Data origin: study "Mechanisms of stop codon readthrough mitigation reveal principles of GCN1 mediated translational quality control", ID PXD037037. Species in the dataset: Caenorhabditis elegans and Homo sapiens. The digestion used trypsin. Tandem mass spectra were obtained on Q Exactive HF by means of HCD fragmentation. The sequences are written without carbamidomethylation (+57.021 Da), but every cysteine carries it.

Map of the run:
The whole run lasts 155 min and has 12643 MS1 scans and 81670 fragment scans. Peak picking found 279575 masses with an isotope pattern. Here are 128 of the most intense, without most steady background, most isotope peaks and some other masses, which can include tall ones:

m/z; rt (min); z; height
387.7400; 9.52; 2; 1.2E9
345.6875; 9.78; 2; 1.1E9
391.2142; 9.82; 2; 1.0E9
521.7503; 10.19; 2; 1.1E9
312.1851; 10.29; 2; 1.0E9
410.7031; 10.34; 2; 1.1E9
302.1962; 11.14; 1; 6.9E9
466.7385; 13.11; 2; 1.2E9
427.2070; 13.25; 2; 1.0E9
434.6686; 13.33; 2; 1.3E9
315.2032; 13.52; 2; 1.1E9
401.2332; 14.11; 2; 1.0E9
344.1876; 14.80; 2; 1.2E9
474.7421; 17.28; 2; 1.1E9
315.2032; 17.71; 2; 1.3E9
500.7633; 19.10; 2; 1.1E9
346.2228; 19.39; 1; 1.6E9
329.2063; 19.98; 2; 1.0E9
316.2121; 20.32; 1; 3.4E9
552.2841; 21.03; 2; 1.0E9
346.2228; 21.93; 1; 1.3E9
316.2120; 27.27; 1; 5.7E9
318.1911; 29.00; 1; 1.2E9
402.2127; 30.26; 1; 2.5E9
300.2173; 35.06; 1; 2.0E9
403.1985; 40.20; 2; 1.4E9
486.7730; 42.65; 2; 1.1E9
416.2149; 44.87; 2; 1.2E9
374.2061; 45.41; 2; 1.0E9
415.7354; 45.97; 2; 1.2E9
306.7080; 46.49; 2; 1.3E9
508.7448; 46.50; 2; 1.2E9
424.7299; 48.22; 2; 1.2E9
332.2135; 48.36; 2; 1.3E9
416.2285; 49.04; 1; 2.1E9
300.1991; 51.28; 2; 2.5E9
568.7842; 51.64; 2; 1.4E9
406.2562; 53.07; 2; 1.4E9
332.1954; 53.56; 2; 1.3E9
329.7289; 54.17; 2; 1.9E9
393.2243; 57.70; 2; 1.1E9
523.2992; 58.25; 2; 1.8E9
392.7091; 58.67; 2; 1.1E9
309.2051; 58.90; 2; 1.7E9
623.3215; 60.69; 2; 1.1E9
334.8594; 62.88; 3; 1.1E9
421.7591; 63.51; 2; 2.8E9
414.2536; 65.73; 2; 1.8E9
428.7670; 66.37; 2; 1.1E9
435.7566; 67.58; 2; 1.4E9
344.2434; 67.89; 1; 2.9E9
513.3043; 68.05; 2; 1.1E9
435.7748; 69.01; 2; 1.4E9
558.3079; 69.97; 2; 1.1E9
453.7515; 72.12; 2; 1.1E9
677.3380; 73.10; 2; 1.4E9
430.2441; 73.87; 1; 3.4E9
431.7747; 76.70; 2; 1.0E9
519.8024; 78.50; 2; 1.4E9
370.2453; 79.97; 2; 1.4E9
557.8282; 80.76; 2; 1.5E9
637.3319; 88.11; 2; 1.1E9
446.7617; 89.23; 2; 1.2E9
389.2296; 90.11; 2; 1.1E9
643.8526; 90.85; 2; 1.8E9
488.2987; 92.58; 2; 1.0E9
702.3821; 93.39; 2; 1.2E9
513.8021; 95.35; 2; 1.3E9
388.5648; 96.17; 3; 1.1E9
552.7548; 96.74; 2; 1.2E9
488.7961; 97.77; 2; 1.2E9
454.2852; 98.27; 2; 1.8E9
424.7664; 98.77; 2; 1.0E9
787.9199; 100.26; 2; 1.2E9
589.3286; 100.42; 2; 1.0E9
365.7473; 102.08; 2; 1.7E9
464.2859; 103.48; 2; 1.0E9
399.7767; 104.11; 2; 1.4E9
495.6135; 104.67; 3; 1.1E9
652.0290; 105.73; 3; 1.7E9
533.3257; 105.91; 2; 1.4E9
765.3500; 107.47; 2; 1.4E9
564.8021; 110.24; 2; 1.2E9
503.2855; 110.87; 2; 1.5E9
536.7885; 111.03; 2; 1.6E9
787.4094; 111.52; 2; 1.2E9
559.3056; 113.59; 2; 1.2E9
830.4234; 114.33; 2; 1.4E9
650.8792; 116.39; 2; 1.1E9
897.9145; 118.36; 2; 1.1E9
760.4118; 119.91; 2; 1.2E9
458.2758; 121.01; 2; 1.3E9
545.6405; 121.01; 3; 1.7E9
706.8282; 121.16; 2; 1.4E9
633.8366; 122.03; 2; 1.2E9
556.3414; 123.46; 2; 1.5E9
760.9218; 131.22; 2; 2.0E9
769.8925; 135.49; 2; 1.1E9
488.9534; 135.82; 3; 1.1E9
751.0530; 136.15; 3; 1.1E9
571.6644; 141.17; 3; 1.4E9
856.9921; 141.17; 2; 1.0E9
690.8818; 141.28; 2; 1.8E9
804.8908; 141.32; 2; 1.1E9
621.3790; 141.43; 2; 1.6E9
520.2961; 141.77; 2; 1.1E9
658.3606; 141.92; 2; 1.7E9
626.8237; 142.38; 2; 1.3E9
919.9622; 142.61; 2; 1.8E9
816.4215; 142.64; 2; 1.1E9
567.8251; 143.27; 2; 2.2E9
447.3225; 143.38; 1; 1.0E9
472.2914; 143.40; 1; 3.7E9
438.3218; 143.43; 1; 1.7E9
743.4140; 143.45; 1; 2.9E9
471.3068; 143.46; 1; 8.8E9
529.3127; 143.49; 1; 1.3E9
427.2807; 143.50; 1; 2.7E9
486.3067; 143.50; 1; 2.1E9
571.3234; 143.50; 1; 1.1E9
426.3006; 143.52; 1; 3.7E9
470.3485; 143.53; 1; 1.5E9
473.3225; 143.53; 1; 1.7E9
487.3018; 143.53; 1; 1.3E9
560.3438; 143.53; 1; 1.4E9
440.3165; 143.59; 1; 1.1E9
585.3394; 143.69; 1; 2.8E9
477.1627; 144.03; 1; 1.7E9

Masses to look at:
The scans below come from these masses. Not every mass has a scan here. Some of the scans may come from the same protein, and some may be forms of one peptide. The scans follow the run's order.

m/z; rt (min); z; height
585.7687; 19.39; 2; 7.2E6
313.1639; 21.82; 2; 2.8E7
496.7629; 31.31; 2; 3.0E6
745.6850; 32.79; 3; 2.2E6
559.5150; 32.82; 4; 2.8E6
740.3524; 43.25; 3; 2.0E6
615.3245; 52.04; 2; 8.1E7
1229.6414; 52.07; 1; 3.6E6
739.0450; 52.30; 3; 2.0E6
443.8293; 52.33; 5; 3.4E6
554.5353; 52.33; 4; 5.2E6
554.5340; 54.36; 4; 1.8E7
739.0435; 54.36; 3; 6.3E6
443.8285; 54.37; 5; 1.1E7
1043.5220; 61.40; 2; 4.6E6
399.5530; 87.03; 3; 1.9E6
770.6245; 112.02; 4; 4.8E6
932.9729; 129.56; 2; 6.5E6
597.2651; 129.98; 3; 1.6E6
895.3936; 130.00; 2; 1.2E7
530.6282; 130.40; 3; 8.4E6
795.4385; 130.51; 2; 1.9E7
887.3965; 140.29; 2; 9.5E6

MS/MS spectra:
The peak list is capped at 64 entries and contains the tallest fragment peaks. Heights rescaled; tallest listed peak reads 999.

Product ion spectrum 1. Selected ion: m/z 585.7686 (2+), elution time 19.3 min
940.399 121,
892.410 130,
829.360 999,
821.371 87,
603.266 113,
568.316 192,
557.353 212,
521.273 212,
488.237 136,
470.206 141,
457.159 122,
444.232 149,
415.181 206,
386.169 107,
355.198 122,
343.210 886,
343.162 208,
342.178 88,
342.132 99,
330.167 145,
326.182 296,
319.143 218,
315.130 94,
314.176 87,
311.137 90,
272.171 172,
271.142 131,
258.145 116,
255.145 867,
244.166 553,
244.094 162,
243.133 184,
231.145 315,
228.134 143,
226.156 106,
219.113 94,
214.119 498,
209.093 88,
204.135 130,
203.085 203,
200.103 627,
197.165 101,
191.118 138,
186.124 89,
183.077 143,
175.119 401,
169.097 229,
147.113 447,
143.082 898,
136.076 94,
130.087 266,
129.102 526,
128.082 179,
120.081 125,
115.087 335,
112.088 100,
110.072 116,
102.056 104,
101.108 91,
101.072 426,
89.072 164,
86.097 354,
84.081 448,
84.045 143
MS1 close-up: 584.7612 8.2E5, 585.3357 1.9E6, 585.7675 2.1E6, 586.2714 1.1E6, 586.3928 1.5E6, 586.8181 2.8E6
Possible sequences:
- AAAQPEDDEPK (0.99)
Source protein: Probable elongation factor 1-gamma (eef-1G, P54412)
Peak identities: 84.045 = E-H2O immonium, 84.081 = K-NH3 immonium, 101.072 = Q immonium, 101.108 = K immonium, 102.056 = E immonium, 115.087 = a2, 129.102 = y1-H2O, 130.087 = y1-NH3, 143.082 = b2, 147.113 = y1, 186.124 = a3, 214.119 = b3, 226.156 = y2-H2O, 244.166 = y2, 271.142 = internal AAQ, 342.132 = internal PED, 342.178 = b4, 355.198 = y3-H2O, 415.181 = y7^2, 457.159 = internal PEDD, 470.206 = y8-H2O^2, 488.237 = y4, 603.266 = y5, 829.360 = y7, 940.399 = y8-NH3

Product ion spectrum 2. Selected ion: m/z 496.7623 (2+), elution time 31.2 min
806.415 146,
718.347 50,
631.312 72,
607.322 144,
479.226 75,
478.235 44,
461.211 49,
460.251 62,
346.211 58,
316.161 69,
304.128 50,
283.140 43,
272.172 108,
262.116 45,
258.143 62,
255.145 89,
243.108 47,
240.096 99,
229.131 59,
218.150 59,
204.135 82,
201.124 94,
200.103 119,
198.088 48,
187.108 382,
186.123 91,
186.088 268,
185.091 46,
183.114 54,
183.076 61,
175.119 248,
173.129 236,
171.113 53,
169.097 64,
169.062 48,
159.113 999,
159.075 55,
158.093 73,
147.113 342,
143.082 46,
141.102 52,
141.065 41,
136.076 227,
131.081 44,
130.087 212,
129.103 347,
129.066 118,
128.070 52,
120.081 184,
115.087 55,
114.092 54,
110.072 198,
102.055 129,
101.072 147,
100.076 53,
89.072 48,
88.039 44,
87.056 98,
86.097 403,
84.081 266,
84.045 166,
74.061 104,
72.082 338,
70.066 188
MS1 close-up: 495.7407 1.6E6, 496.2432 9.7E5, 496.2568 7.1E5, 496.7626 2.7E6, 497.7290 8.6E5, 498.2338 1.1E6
Possible sequences:
- SVAQFNQAK (0.99)
Source protein: Probable elongation factor 1-gamma (eef-1G, P54412)
Peak identities: 72.082 = V immonium, 84.045 = Q-NH3 immonium, 84.081 = K-NH3 immonium, 87.056 = N immonium, 101.072 = Q immonium, 120.081 = F immonium, 129.103 = y1-H2O, 130.087 = y1-NH3, 147.113 = y1, 159.113 = a2, 169.097 = b2-H2O, 187.108 = b2, 201.124 = y2-NH3, 218.150 = y2, 258.143 = b3, 346.211 = y3, 460.251 = y4, 607.322 = y5, 718.347 = y6-NH3, 806.415 = y7

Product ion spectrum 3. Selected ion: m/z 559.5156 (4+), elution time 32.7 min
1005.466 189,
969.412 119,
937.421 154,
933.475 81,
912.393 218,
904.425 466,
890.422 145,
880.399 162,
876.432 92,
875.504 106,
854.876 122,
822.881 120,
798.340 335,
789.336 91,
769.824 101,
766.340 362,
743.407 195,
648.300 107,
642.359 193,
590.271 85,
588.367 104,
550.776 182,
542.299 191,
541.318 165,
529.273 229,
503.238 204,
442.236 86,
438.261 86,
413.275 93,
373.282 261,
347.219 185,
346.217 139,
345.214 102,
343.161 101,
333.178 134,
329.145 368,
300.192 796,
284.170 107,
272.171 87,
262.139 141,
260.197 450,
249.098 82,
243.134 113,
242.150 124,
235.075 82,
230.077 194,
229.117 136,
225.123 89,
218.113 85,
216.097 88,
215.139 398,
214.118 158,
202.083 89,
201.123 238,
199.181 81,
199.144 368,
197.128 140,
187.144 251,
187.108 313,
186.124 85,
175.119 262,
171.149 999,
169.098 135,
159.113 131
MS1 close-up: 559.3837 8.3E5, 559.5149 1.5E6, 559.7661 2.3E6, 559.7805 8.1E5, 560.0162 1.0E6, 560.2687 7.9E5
Possible sequences:
- VVVNDLGGDRHGTSSSSSM[Oxidation]ADK (0.90)
Source protein: SCP2 domain-containing protein (dhs-28, Q21481)
Peak identities: 171.149 = a2, 199.144 = b2, 230.077 = internal GGD, 262.139 = y2, 329.145 = internal VND, 333.178 = y3, 343.161 = internal NDL, 766.340 = y16-CH4SO^2, 769.824 = y15^2, 789.336 = y16-H2O^2, 798.340 = y16^2, 822.881 = y17-CH4SO^2, 854.876 = y17^2, 880.399 = y18-CH4SO^2, 912.393 = y18^2, 937.421 = y19-CH4SO^2, 969.412 = y19^2

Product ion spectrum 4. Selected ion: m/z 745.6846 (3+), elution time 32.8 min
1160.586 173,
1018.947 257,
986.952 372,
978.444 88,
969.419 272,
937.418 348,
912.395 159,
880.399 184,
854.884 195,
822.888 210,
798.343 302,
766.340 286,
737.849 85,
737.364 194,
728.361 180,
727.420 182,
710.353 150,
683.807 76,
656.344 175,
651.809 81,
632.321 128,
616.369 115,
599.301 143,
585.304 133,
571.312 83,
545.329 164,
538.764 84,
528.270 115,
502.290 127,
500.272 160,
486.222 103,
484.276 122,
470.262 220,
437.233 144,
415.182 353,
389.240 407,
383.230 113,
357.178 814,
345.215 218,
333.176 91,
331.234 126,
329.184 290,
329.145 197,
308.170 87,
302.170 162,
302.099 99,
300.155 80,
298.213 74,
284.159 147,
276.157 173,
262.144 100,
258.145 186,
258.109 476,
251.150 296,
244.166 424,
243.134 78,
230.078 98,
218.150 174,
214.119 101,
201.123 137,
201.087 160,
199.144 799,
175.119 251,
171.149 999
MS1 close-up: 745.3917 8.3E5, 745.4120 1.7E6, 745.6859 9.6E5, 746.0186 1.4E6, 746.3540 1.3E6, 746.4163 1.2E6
The same neutral mass as scan 3, at another charge and at about the same time. Shared peaks include that scan's b2, y2, y3, y16^2, y17^2, y18^2 and y19^2.
Possible sequences:
- VVVNDLGGDRHGTSSSSSM[Oxidation]ADK (0.90)
Source protein: SCP2 domain-containing protein (dhs-28, Q21481)
Peak identities: 171.149 = a2, 199.144 = b2, 230.078 = internal GGD, 262.144 = y2, 298.213 = b3, 329.145 = internal VND, 333.176 = y3, 651.809 = y13-CH4SO^2, 683.807 = y13^2, 766.340 = y16-CH4SO^2, 798.343 = y16^2, 822.888 = y17-CH4SO^2, 854.884 = y17^2, 880.399 = y18-CH4SO^2, 912.395 = y18^2, 937.418 = y19-CH4SO^2, 969.419 = y19^2, 978.444 = b20-H2O^2, 986.952 = y20-CH4SO^2, 1018.947 = y20^2

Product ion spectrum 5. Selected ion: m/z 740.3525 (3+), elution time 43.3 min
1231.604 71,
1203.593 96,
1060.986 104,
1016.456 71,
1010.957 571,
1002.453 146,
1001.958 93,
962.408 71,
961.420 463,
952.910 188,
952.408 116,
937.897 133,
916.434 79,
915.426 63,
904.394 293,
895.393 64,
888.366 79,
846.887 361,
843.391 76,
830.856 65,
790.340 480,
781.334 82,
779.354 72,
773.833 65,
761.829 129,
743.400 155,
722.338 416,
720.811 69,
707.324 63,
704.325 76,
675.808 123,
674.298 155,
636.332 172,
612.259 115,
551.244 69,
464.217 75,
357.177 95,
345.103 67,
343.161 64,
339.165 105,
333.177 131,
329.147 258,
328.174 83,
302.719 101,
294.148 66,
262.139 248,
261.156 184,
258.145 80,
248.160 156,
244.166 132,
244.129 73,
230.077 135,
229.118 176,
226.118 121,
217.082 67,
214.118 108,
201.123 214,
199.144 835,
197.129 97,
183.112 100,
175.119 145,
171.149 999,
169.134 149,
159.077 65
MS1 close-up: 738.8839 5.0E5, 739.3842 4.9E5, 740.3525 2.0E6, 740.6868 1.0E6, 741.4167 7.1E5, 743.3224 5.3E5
Relative to scan 4, this peptide measures about 16.00 Da lighter. Shared peaks include scan 4's b2, y2 and y3. Moved by the same mass, divided by the ion's charge: scan 4's y13^2 to 675.808, y16^2 to 790.340, y17^2 to 846.887, y18^2 to 904.394, y19^2 to 961.420.
Possible sequences:
- VVVNDLGGDRHGTSSSSSMADK (0.99)
Source protein: SCP2 domain-containing protein (dhs-28, Q21481)
Peak identities: 159.077 = internal GT, 171.149 = a2, 199.144 = b2, 201.123 = internal DL-CO, 214.118 = internal VN, 229.118 = internal DL, 230.077 = internal ND, 244.129 = y2-H2O, 262.139 = y2, 329.147 = internal VND, 333.177 = y3, 343.161 = internal NDL, 464.217 = y4, 551.244 = y5, 675.808 = y13^2, 707.324 = y21^3, 761.829 = y15^2, 781.334 = y16-H2O^2, 790.340 = y16^2, 846.887 = y17^2, 895.393 = y18-H2O^2, 904.394 = y18^2, 952.408 = y19-H2O^2, 952.910 = y19-NH3^2, 961.420 = y19^2, 1001.958 = y20-H2O^2, 1002.453 = y20-NH3^2, 1010.957 = y20^2

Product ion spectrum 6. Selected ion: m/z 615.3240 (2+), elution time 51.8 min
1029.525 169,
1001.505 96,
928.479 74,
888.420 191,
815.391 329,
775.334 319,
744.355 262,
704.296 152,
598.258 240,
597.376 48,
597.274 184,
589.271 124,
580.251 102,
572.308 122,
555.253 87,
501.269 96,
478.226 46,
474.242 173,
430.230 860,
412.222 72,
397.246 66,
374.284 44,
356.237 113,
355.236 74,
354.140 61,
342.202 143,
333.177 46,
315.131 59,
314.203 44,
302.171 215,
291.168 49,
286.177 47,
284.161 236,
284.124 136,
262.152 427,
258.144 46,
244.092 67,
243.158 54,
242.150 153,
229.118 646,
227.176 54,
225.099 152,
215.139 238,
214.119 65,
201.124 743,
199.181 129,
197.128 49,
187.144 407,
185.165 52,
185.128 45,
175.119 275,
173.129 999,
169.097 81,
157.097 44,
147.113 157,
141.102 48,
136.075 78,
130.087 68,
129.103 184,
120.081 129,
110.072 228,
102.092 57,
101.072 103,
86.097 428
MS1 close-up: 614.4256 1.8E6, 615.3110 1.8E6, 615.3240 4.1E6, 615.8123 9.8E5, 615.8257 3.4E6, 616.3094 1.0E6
Possible sequences:
- TVTLAGDAAPADK (0.99)
Source protein: Probable elongation factor 1-gamma (eef-1G, P54412)
Peak identities: 86.097 = L/I immonium, 129.103 = y1-H2O, 130.087 = y1-NH3, 141.102 = internal AP-CO, 147.113 = y1, 169.097 = internal AP, 173.129 = a2, 185.128 = internal LA, 187.144 = internal TL-CO, 197.128 = internal TL-H2O, 201.124 = b2, 215.139 = internal TL, 242.150 = internal LAG, 244.092 = internal AGD, 284.124 = internal PAD, 284.161 = b3-H2O, 286.177 = internal TLA, 302.171 = b3, 315.131 = internal AGDA, 333.177 = y3, 397.246 = b4-H2O, 412.222 = y4-H2O, 430.230 = y4, 501.269 = y5, 572.308 = y6, 744.355 = y8, 815.391 = y9, 928.479 = y10, 1029.525 = y11

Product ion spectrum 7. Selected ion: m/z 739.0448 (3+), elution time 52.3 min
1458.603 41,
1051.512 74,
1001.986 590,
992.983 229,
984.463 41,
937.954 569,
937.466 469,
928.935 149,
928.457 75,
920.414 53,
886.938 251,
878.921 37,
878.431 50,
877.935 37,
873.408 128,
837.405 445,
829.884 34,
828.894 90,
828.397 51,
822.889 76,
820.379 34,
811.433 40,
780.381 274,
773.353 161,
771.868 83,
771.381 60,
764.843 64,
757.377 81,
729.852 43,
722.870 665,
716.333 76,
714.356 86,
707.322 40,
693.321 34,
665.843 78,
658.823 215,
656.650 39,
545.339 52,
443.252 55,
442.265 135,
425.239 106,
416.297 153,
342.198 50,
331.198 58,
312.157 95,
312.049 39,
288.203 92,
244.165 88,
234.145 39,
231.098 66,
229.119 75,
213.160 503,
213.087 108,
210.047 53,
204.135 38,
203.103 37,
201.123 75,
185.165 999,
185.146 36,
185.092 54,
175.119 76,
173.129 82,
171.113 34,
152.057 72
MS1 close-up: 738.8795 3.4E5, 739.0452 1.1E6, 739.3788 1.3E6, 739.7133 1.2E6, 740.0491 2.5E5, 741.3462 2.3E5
Possible sequences:
- LVETVNN[Deamidated]NFSERHEEIRK (0.98)
Source protein: Large ribosomal subunit protein eL8 (rpl-7A, Q966C6)
Peak identities: 173.129 = internal TV-CO, 185.165 = a2, 201.123 = internal TV, 203.103 = internal ET-CO, 213.087 = internal ET-H2O, 213.160 = b2, 229.119 = internal VE, 231.098 = internal ET, 342.198 = b3, 416.297 = y3, 425.239 = b4-H2O, 443.252 = b4, 545.339 = y4, 665.843 = y10^2, 714.356 = y11-NH3^2, 722.870 = y11^2, 771.381 = b7, 771.868 = y12-NH3^2, 780.381 = y12^2, 811.433 = y6, 828.397 = y13-H2O^2, 828.894 = y13-NH3^2, 837.405 = y13^2, 877.935 = y14-H2O^2, 878.431 = y14-NH3^2, 886.938 = y14^2, 928.457 = y15-H2O^2, 928.935 = y15-NH3^2, 937.466 = y15^2, 992.983 = y16-H2O^2, 1001.986 = y16^2, 1051.512 = y17^2

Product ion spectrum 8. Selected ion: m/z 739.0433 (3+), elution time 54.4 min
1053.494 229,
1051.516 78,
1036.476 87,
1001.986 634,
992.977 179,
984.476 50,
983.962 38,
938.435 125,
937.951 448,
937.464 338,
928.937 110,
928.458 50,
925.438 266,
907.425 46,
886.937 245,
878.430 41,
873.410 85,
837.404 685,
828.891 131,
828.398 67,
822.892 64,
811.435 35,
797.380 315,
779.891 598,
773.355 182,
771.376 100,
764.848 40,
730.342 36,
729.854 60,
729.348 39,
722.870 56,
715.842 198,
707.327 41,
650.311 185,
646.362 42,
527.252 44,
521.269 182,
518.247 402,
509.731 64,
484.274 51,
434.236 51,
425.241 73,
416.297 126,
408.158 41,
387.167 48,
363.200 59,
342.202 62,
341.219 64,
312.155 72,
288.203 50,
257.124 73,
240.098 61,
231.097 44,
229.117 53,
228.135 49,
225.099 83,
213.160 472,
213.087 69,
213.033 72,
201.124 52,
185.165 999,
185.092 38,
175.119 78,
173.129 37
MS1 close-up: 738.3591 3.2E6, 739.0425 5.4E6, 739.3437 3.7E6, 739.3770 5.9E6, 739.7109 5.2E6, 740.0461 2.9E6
The same precursor as scan 7, but 2 min later. A modification may sit on another residue here, which would move the fragments between the two sites. The peaks in common include that scan's y3, y6, y11^2, y13^2, y14^2, y15^2, y16^2 and y17^2.
Possible sequences:
- LVETVN[Deamidated]NNFSERHEEIRK (0.95)
Source protein: Large ribosomal subunit protein eL8 (rpl-7A, Q966C6)
Peak identities: 173.129 = internal TV-CO, 185.165 = a2, 201.124 = internal TV, 213.087 = internal ET-H2O, 213.160 = b2, 229.117 = internal VE, 231.097 = internal ET, 342.202 = b3, 416.297 = y3, 425.241 = b4-H2O, 484.274 = y7^2, 722.870 = y11^2, 779.891 = y12^2, 811.435 = y6, 828.398 = y13-H2O^2, 828.891 = y13-NH3^2, 837.404 = y13^2, 878.430 = y14-NH3^2, 886.937 = y14^2, 928.458 = y15-H2O^2, 928.937 = y15-NH3^2, 937.464 = y15^2, 992.977 = y16-H2O^2, 1001.986 = y16^2, 1051.516 = y17^2

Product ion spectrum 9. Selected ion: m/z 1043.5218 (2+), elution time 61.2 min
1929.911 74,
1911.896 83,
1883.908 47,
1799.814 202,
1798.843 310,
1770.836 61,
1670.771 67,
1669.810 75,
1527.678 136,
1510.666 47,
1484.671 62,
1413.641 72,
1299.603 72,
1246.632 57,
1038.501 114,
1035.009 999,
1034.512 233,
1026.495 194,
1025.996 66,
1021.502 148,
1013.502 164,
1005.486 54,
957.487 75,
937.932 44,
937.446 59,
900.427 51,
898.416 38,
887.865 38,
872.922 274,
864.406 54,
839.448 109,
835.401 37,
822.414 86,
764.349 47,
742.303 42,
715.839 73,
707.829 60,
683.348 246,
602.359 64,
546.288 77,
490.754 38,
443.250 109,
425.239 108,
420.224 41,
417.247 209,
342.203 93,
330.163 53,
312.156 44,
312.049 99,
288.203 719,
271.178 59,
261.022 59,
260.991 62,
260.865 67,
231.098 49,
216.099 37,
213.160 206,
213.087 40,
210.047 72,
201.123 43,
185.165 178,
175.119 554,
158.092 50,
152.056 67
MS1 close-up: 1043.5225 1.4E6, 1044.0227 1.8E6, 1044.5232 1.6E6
Relative to scan 8, the neutral mass is about 129.08 Da lighter. Recurring here: scan 8's b2 and b3. Shifted by that mass, divided by the ion's charge: scan 8's y15^2 to 872.922 (y14^2 here), y16^2 to 937.446 (y15^2 here).
Possible sequences:
- LVETVNNNFSERHEEIR (0.99)
Source protein: Large ribosomal subunit protein eL8 (rpl-7A, Q966C6)
Peak identities: 158.092 = y1-NH3, 175.119 = y1, 185.165 = a2, 201.123 = internal TV, 213.087 = internal ET-H2O, 213.160 = b2, 231.098 = internal ET, 271.178 = y2-NH3, 288.203 = y2, 312.156 = internal VET-H2O, 330.163 = internal VET, 342.203 = b3, 417.247 = y3, 425.239 = b4-H2O, 443.250 = b4, 546.288 = y4, 683.348 = y5, 715.839 = y11^2, 764.349 = y12-NH3^2, 835.401 = b14^2, 839.448 = y6, 864.406 = y14-NH3^2, 872.922 = y14^2, 937.446 = y15^2, 1013.502 = b9-H2O, 1034.512 = parent-H2O^2, 1035.009 = parent-NH3^2, 1038.501 = y8-NH3, 1299.603 = y10-NH3, 1413.641 = y11-NH3, 1770.836 = a15, 1798.843 = b15

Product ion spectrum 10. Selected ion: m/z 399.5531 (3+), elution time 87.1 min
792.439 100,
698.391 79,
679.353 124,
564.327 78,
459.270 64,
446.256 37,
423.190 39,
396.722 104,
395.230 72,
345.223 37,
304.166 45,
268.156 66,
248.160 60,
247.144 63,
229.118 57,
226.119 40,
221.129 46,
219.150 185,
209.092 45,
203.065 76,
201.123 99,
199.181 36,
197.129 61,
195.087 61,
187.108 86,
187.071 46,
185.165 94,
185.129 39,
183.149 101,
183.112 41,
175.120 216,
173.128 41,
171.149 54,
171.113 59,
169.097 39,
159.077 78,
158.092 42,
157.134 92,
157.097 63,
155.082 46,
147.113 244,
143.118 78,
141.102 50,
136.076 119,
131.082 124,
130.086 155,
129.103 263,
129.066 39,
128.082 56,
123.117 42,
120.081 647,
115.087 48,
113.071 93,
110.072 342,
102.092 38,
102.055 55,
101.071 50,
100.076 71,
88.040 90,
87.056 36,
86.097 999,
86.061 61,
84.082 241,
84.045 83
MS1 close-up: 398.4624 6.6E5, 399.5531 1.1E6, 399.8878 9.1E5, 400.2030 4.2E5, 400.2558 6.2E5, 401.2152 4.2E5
Possible sequences:
- GTFVLDNFKR (0.99)
Source protein: Probable elongation factor 1-gamma (eef-1G, P54412)
Peak identities: 84.082 = K-NH3 immonium, 86.097 = L/I immonium, 87.056 = N immonium, 88.040 = D immonium, 120.081 = F immonium, 131.082 = a2, 158.092 = y1-NH3, 159.077 = b2, 175.120 = y1, 396.722 = y6^2, 446.256 = y7^2, 564.327 = y4, 679.353 = y5, 792.439 = y6

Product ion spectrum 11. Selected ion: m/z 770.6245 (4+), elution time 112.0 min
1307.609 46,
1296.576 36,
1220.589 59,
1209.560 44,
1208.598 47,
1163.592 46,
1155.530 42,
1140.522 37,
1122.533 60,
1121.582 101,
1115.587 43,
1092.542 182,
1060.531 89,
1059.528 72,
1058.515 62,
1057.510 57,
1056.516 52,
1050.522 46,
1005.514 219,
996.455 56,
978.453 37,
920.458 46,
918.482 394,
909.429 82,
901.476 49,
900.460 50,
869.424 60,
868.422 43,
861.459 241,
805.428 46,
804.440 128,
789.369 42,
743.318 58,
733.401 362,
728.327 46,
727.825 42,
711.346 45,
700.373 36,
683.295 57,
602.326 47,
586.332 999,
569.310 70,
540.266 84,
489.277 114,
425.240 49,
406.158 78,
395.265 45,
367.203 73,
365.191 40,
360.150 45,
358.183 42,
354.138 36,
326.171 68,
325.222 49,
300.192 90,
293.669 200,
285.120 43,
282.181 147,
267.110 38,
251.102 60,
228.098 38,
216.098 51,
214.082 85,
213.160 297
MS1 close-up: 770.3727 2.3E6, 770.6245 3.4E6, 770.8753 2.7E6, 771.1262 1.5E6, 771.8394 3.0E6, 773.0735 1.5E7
Possible sequences:
- LVSILEEHEASSGSSSASSGASSGGAFPSNIR via the M+1 peak (0.90)
Source protein: SCP2 domain-containing protein (dhs-28, Q21481)
Peak identities: 213.160 = b2, 216.098 = internal SGA, 267.110 = internal EH, 282.181 = b3-H2O, 293.669 = y5^2, 300.192 = b3, 367.203 = y6^2, 395.265 = b4-H2O, 489.277 = y4, 569.310 = y5-NH3, 586.332 = y5, 711.346 = b14-H2O^2, 733.401 = y6, 804.440 = y7, 861.459 = y8, 900.460 = y9-H2O, 918.482 = y9, 1005.514 = y10, 1092.542 = y11, 1121.582 = b10, 1163.592 = y12, 1220.589 = y13

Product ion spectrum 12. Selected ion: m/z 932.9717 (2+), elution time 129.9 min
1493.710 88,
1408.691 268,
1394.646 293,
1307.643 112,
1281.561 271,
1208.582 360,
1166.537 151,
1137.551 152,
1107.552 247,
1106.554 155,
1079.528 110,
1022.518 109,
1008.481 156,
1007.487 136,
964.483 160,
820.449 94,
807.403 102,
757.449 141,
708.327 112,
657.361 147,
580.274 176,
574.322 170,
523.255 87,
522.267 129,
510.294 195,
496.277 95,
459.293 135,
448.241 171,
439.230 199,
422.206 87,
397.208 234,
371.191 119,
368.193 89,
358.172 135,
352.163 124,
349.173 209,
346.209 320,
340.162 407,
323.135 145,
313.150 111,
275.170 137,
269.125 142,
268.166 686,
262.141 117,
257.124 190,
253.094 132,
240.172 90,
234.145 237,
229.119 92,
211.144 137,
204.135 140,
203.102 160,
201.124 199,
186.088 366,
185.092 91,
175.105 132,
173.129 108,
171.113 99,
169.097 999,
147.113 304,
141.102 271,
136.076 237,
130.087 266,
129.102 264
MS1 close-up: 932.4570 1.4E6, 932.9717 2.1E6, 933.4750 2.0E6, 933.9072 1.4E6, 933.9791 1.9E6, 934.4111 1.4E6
Possible sequences:
- ANATVTVADSDFVDIAAGK (0.99)
Source protein: SCP2 domain-containing protein (dhs-28, Q21481)
Peak identities: 129.102 = y1-H2O, 130.087 = y1-NH3, 147.113 = y1, 186.088 = b2, 204.135 = y2, 257.124 = b3, 275.170 = y3, 340.162 = b4-H2O, 346.209 = y4, 358.172 = b4, 371.191 = internal DIAA, 439.230 = b5-H2O, 459.293 = y5, 574.322 = y6, 657.361 = b7, 820.449 = y8, 1022.518 = y10, 1137.551 = y11, 1208.582 = y12, 1307.643 = y13, 1408.691 = y14

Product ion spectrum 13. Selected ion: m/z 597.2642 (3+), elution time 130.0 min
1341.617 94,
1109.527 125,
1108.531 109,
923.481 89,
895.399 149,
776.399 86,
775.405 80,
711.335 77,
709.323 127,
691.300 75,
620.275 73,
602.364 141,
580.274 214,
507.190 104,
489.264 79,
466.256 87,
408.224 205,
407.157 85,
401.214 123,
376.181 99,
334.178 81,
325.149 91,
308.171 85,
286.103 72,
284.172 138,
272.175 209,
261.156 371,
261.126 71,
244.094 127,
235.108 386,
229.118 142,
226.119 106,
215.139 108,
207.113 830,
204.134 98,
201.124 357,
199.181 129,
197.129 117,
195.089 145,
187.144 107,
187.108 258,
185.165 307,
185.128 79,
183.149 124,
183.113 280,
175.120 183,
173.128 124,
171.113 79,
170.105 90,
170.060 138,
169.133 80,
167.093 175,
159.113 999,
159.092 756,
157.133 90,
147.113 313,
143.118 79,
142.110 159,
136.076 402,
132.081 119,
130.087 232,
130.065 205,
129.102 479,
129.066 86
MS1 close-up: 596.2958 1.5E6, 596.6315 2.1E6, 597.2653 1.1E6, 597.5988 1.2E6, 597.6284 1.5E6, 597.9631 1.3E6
Possible sequences:
- EVNEYLM[Oxidation]WEGDFGGK (0.99)
Source protein: Probable elongation factor 1-gamma (eef-1G, P54412)
Peak identities: 129.102 = y1-H2O, 130.087 = y1-NH3, 136.076 = Y immonium, 147.113 = y1, 159.092 = W immonium, 187.108 = y2-NH3, 201.124 = a2, 204.134 = y2, 229.118 = b2, 261.156 = y3, 325.149 = b3-H2O, 407.157 = internal NEY, 408.224 = y4, 580.274 = y6, 691.300 = y7-H2O, 709.323 = y7

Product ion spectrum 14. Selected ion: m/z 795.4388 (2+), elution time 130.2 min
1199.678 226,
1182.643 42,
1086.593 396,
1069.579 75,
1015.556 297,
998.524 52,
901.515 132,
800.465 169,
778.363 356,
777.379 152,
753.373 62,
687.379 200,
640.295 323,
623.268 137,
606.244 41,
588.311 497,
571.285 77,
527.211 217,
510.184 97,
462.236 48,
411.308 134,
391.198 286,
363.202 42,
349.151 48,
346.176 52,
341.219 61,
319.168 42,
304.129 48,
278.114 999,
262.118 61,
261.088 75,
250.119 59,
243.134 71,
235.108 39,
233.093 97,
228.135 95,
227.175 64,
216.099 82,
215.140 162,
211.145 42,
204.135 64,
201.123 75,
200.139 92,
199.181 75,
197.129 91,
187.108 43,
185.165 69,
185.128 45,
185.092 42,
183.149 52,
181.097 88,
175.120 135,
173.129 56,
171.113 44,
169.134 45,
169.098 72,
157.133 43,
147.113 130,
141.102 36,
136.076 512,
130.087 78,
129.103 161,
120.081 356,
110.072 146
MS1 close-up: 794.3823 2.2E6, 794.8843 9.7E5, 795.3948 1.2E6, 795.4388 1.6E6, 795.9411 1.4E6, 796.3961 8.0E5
Possible sequences:
- YNILANTLVPTAGSR (0.99)
Source protein: SCP2 domain-containing protein (dhs-28, Q21481)
Peak identities: 136.076 = Y immonium, 157.133 = internal LA-CO, 169.134 = internal VP-CO, 175.120 = y1, 185.128 = internal LA, 197.129 = internal VP, 199.181 = internal IL-CO, 200.139 = internal NI-CO, 215.140 = internal TL, 216.099 = internal NT, 227.175 = internal IL, 228.135 = internal NI, 250.119 = a2, 261.088 = b2-NH3, 278.114 = b2, 341.219 = internal NIL, 363.202 = a3, 391.198 = b3, 571.285 = y6-NH3, 588.311 = y6, 687.379 = y7, 800.465 = y8, 901.515 = y9, 998.524 = y10-NH3, 1015.556 = y10, 1086.593 = y11, 1199.678 = y12

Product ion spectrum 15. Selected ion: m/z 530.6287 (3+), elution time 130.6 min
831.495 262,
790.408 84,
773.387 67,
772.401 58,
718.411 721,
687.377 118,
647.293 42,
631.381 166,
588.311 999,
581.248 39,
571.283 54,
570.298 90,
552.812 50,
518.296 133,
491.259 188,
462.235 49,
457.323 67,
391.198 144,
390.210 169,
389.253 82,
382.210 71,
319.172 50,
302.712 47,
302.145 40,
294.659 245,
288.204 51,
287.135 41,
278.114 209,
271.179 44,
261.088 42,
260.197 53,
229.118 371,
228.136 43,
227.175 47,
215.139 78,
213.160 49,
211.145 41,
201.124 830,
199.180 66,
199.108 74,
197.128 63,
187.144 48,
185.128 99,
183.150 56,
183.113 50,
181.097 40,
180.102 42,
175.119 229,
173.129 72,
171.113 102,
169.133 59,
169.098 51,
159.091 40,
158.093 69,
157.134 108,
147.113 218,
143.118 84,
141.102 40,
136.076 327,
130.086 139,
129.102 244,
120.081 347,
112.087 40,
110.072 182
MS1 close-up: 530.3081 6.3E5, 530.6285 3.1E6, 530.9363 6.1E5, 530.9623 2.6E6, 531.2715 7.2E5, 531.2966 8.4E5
The same neutral mass as scan 14, at another charge and at about the same time. The peaks in common include that scan's b2, b3, y1, y6 and y7.
Possible sequences:
- YNILANTLVPTAGSR (0.99)
Source protein: SCP2 domain-containing protein (dhs-28, Q21481)
Peak identities: 112.087 = R-NH3 immonium, 136.076 = Y immonium, 158.093 = y1-NH3, 175.119 = y1, 261.088 = b2-NH3, 278.114 = b2, 287.135 = internal ANT, 294.659 = y6^2, 302.145 = y3-NH3, 319.172 = y3, 390.210 = y4, 391.198 = b3, 491.259 = y5, 570.298 = y6-H2O, 571.283 = y6-NH3, 588.311 = y6, 687.377 = y7, 772.401 = b7-H2O, 773.387 = b7-NH3, 790.408 = b7

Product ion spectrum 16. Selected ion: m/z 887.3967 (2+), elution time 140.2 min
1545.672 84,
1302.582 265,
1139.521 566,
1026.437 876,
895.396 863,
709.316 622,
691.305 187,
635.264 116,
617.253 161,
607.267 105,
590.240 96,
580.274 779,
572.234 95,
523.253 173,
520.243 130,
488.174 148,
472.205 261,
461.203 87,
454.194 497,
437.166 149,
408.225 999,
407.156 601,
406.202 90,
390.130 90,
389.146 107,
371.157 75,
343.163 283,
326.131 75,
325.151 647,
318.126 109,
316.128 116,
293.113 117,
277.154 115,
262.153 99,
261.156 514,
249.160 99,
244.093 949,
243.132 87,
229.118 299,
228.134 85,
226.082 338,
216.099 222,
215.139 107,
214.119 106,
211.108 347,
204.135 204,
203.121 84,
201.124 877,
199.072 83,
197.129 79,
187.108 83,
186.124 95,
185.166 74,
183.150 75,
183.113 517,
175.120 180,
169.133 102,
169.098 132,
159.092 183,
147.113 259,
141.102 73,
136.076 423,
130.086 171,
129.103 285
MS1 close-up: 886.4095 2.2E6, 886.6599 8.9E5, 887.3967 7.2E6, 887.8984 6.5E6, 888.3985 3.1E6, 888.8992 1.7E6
Relative to scan 13, the neutral mass is about 15.99 Da lighter. Shared peaks include scan 13's b2, y1, y2, y3, y4, y6 and y7.
Possible sequences:
- EVNEYLMWEGDFGGK (0.99)
Source protein: Probable elongation factor 1-gamma (eef-1G, P54412)
Peak identities: 129.103 = y1-H2O, 130.086 = y1-NH3, 136.076 = Y immonium, 147.113 = y1, 159.092 = W immonium, 186.124 = y2-H2O, 187.108 = y2-NH3, 201.124 = a2, 204.135 = y2, 211.108 = b2-H2O, 214.119 = internal VN, 216.099 = internal NE-CO, 226.082 = internal NE-H2O, 229.118 = b2, 244.093 = internal NE, 249.160 = internal YL-CO, 261.156 = y3, 277.154 = internal YL, 293.113 = internal EY, 316.128 = internal WE, 318.126 = internal MW, 325.151 = b3-H2O, 343.163 = b3, 389.146 = internal NEY-H2O, 407.156 = internal NEY, 408.225 = y4, 454.194 = b4-H2O, 472.205 = b4, 520.243 = internal NEYL, 523.253 = y5, 580.274 = y6, 617.253 = b5-H2O, 635.264 = b5, 691.305 = y7-H2O, 709.316 = y7, 895.396 = y8, 1026.437 = y9, 1139.521 = y10, 1302.582 = y11, 1545.672 = y13

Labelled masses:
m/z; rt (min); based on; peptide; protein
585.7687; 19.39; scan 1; AAAQPEDDEPK; eef-1G
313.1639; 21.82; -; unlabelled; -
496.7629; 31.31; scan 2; SVAQFNQAK; eef-1G
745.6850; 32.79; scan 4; VVVNDLGGDRHGTSSSSSM[Oxidation]ADK; dhs-28
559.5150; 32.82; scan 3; VVVNDLGGDRHGTSSSSSM[Oxidation]ADK; dhs-28
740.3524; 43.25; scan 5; VVVNDLGGDRHGTSSSSSMADK; dhs-28
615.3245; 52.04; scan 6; TVTLAGDAAPADK; eef-1G
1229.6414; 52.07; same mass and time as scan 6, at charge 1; TVTLAGDAAPADK; eef-1G
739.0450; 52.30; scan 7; LVETVNN[Deamidated]NFSERHEEIRK; rpl-7A
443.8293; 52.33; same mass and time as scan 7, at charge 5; LVETVNN[Deamidated]NFSERHEEIRK; rpl-7A
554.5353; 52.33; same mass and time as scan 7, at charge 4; LVETVNN[Deamidated]NFSERHEEIRK; rpl-7A
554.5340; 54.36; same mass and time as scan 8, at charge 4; LVETVN[Deamidated]NNFSERHEEIRK; rpl-7A
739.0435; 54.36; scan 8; LVETVN[Deamidated]NNFSERHEEIRK; rpl-7A
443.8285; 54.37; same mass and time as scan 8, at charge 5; LVETVN[Deamidated]NNFSERHEEIRK; rpl-7A
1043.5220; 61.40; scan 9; LVETVNNNFSERHEEIR; rpl-7A
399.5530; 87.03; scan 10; GTFVLDNFKR; eef-1G
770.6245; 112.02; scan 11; LVSILEEHEASSGSSSASSGASSGGAFPSNIR via the M+1 peak; dhs-28
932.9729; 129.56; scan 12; ANATVTVADSDFVDIAAGK; dhs-28
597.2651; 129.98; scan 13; EVNEYLM[Oxidation]WEGDFGGK; eef-1G
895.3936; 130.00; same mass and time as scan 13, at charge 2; EVNEYLM[Oxidation]WEGDFGGK; eef-1G
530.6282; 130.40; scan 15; YNILANTLVPTAGSR; dhs-28
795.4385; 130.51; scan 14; YNILANTLVPTAGSR; dhs-28
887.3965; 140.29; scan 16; EVNEYLMWEGDFGGK; eef-1G

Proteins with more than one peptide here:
- Scans 1, 2, 6, 10, 13 and 16: 5 peptides of Probable elongation factor 1-gamma (eef-1G, P54412). These scans cover residues 27-39, 190-198, 225-235, 249-258 and 375-389 of its 398 residues.
- Scans 3, 4, 5, 11, 12, 14 and 15: 4 peptides of SCP2 domain-containing protein (dhs-28, Q21481). These scans cover residues 34-55, 183-197, 289-320 and 382-400 of its 436 residues.
- Scans 7, 8 and 9: 2 peptides of Large ribosomal subunit protein eL8 (rpl-7A, Q966C6). These scans cover residues 219-236 of its 265 residues.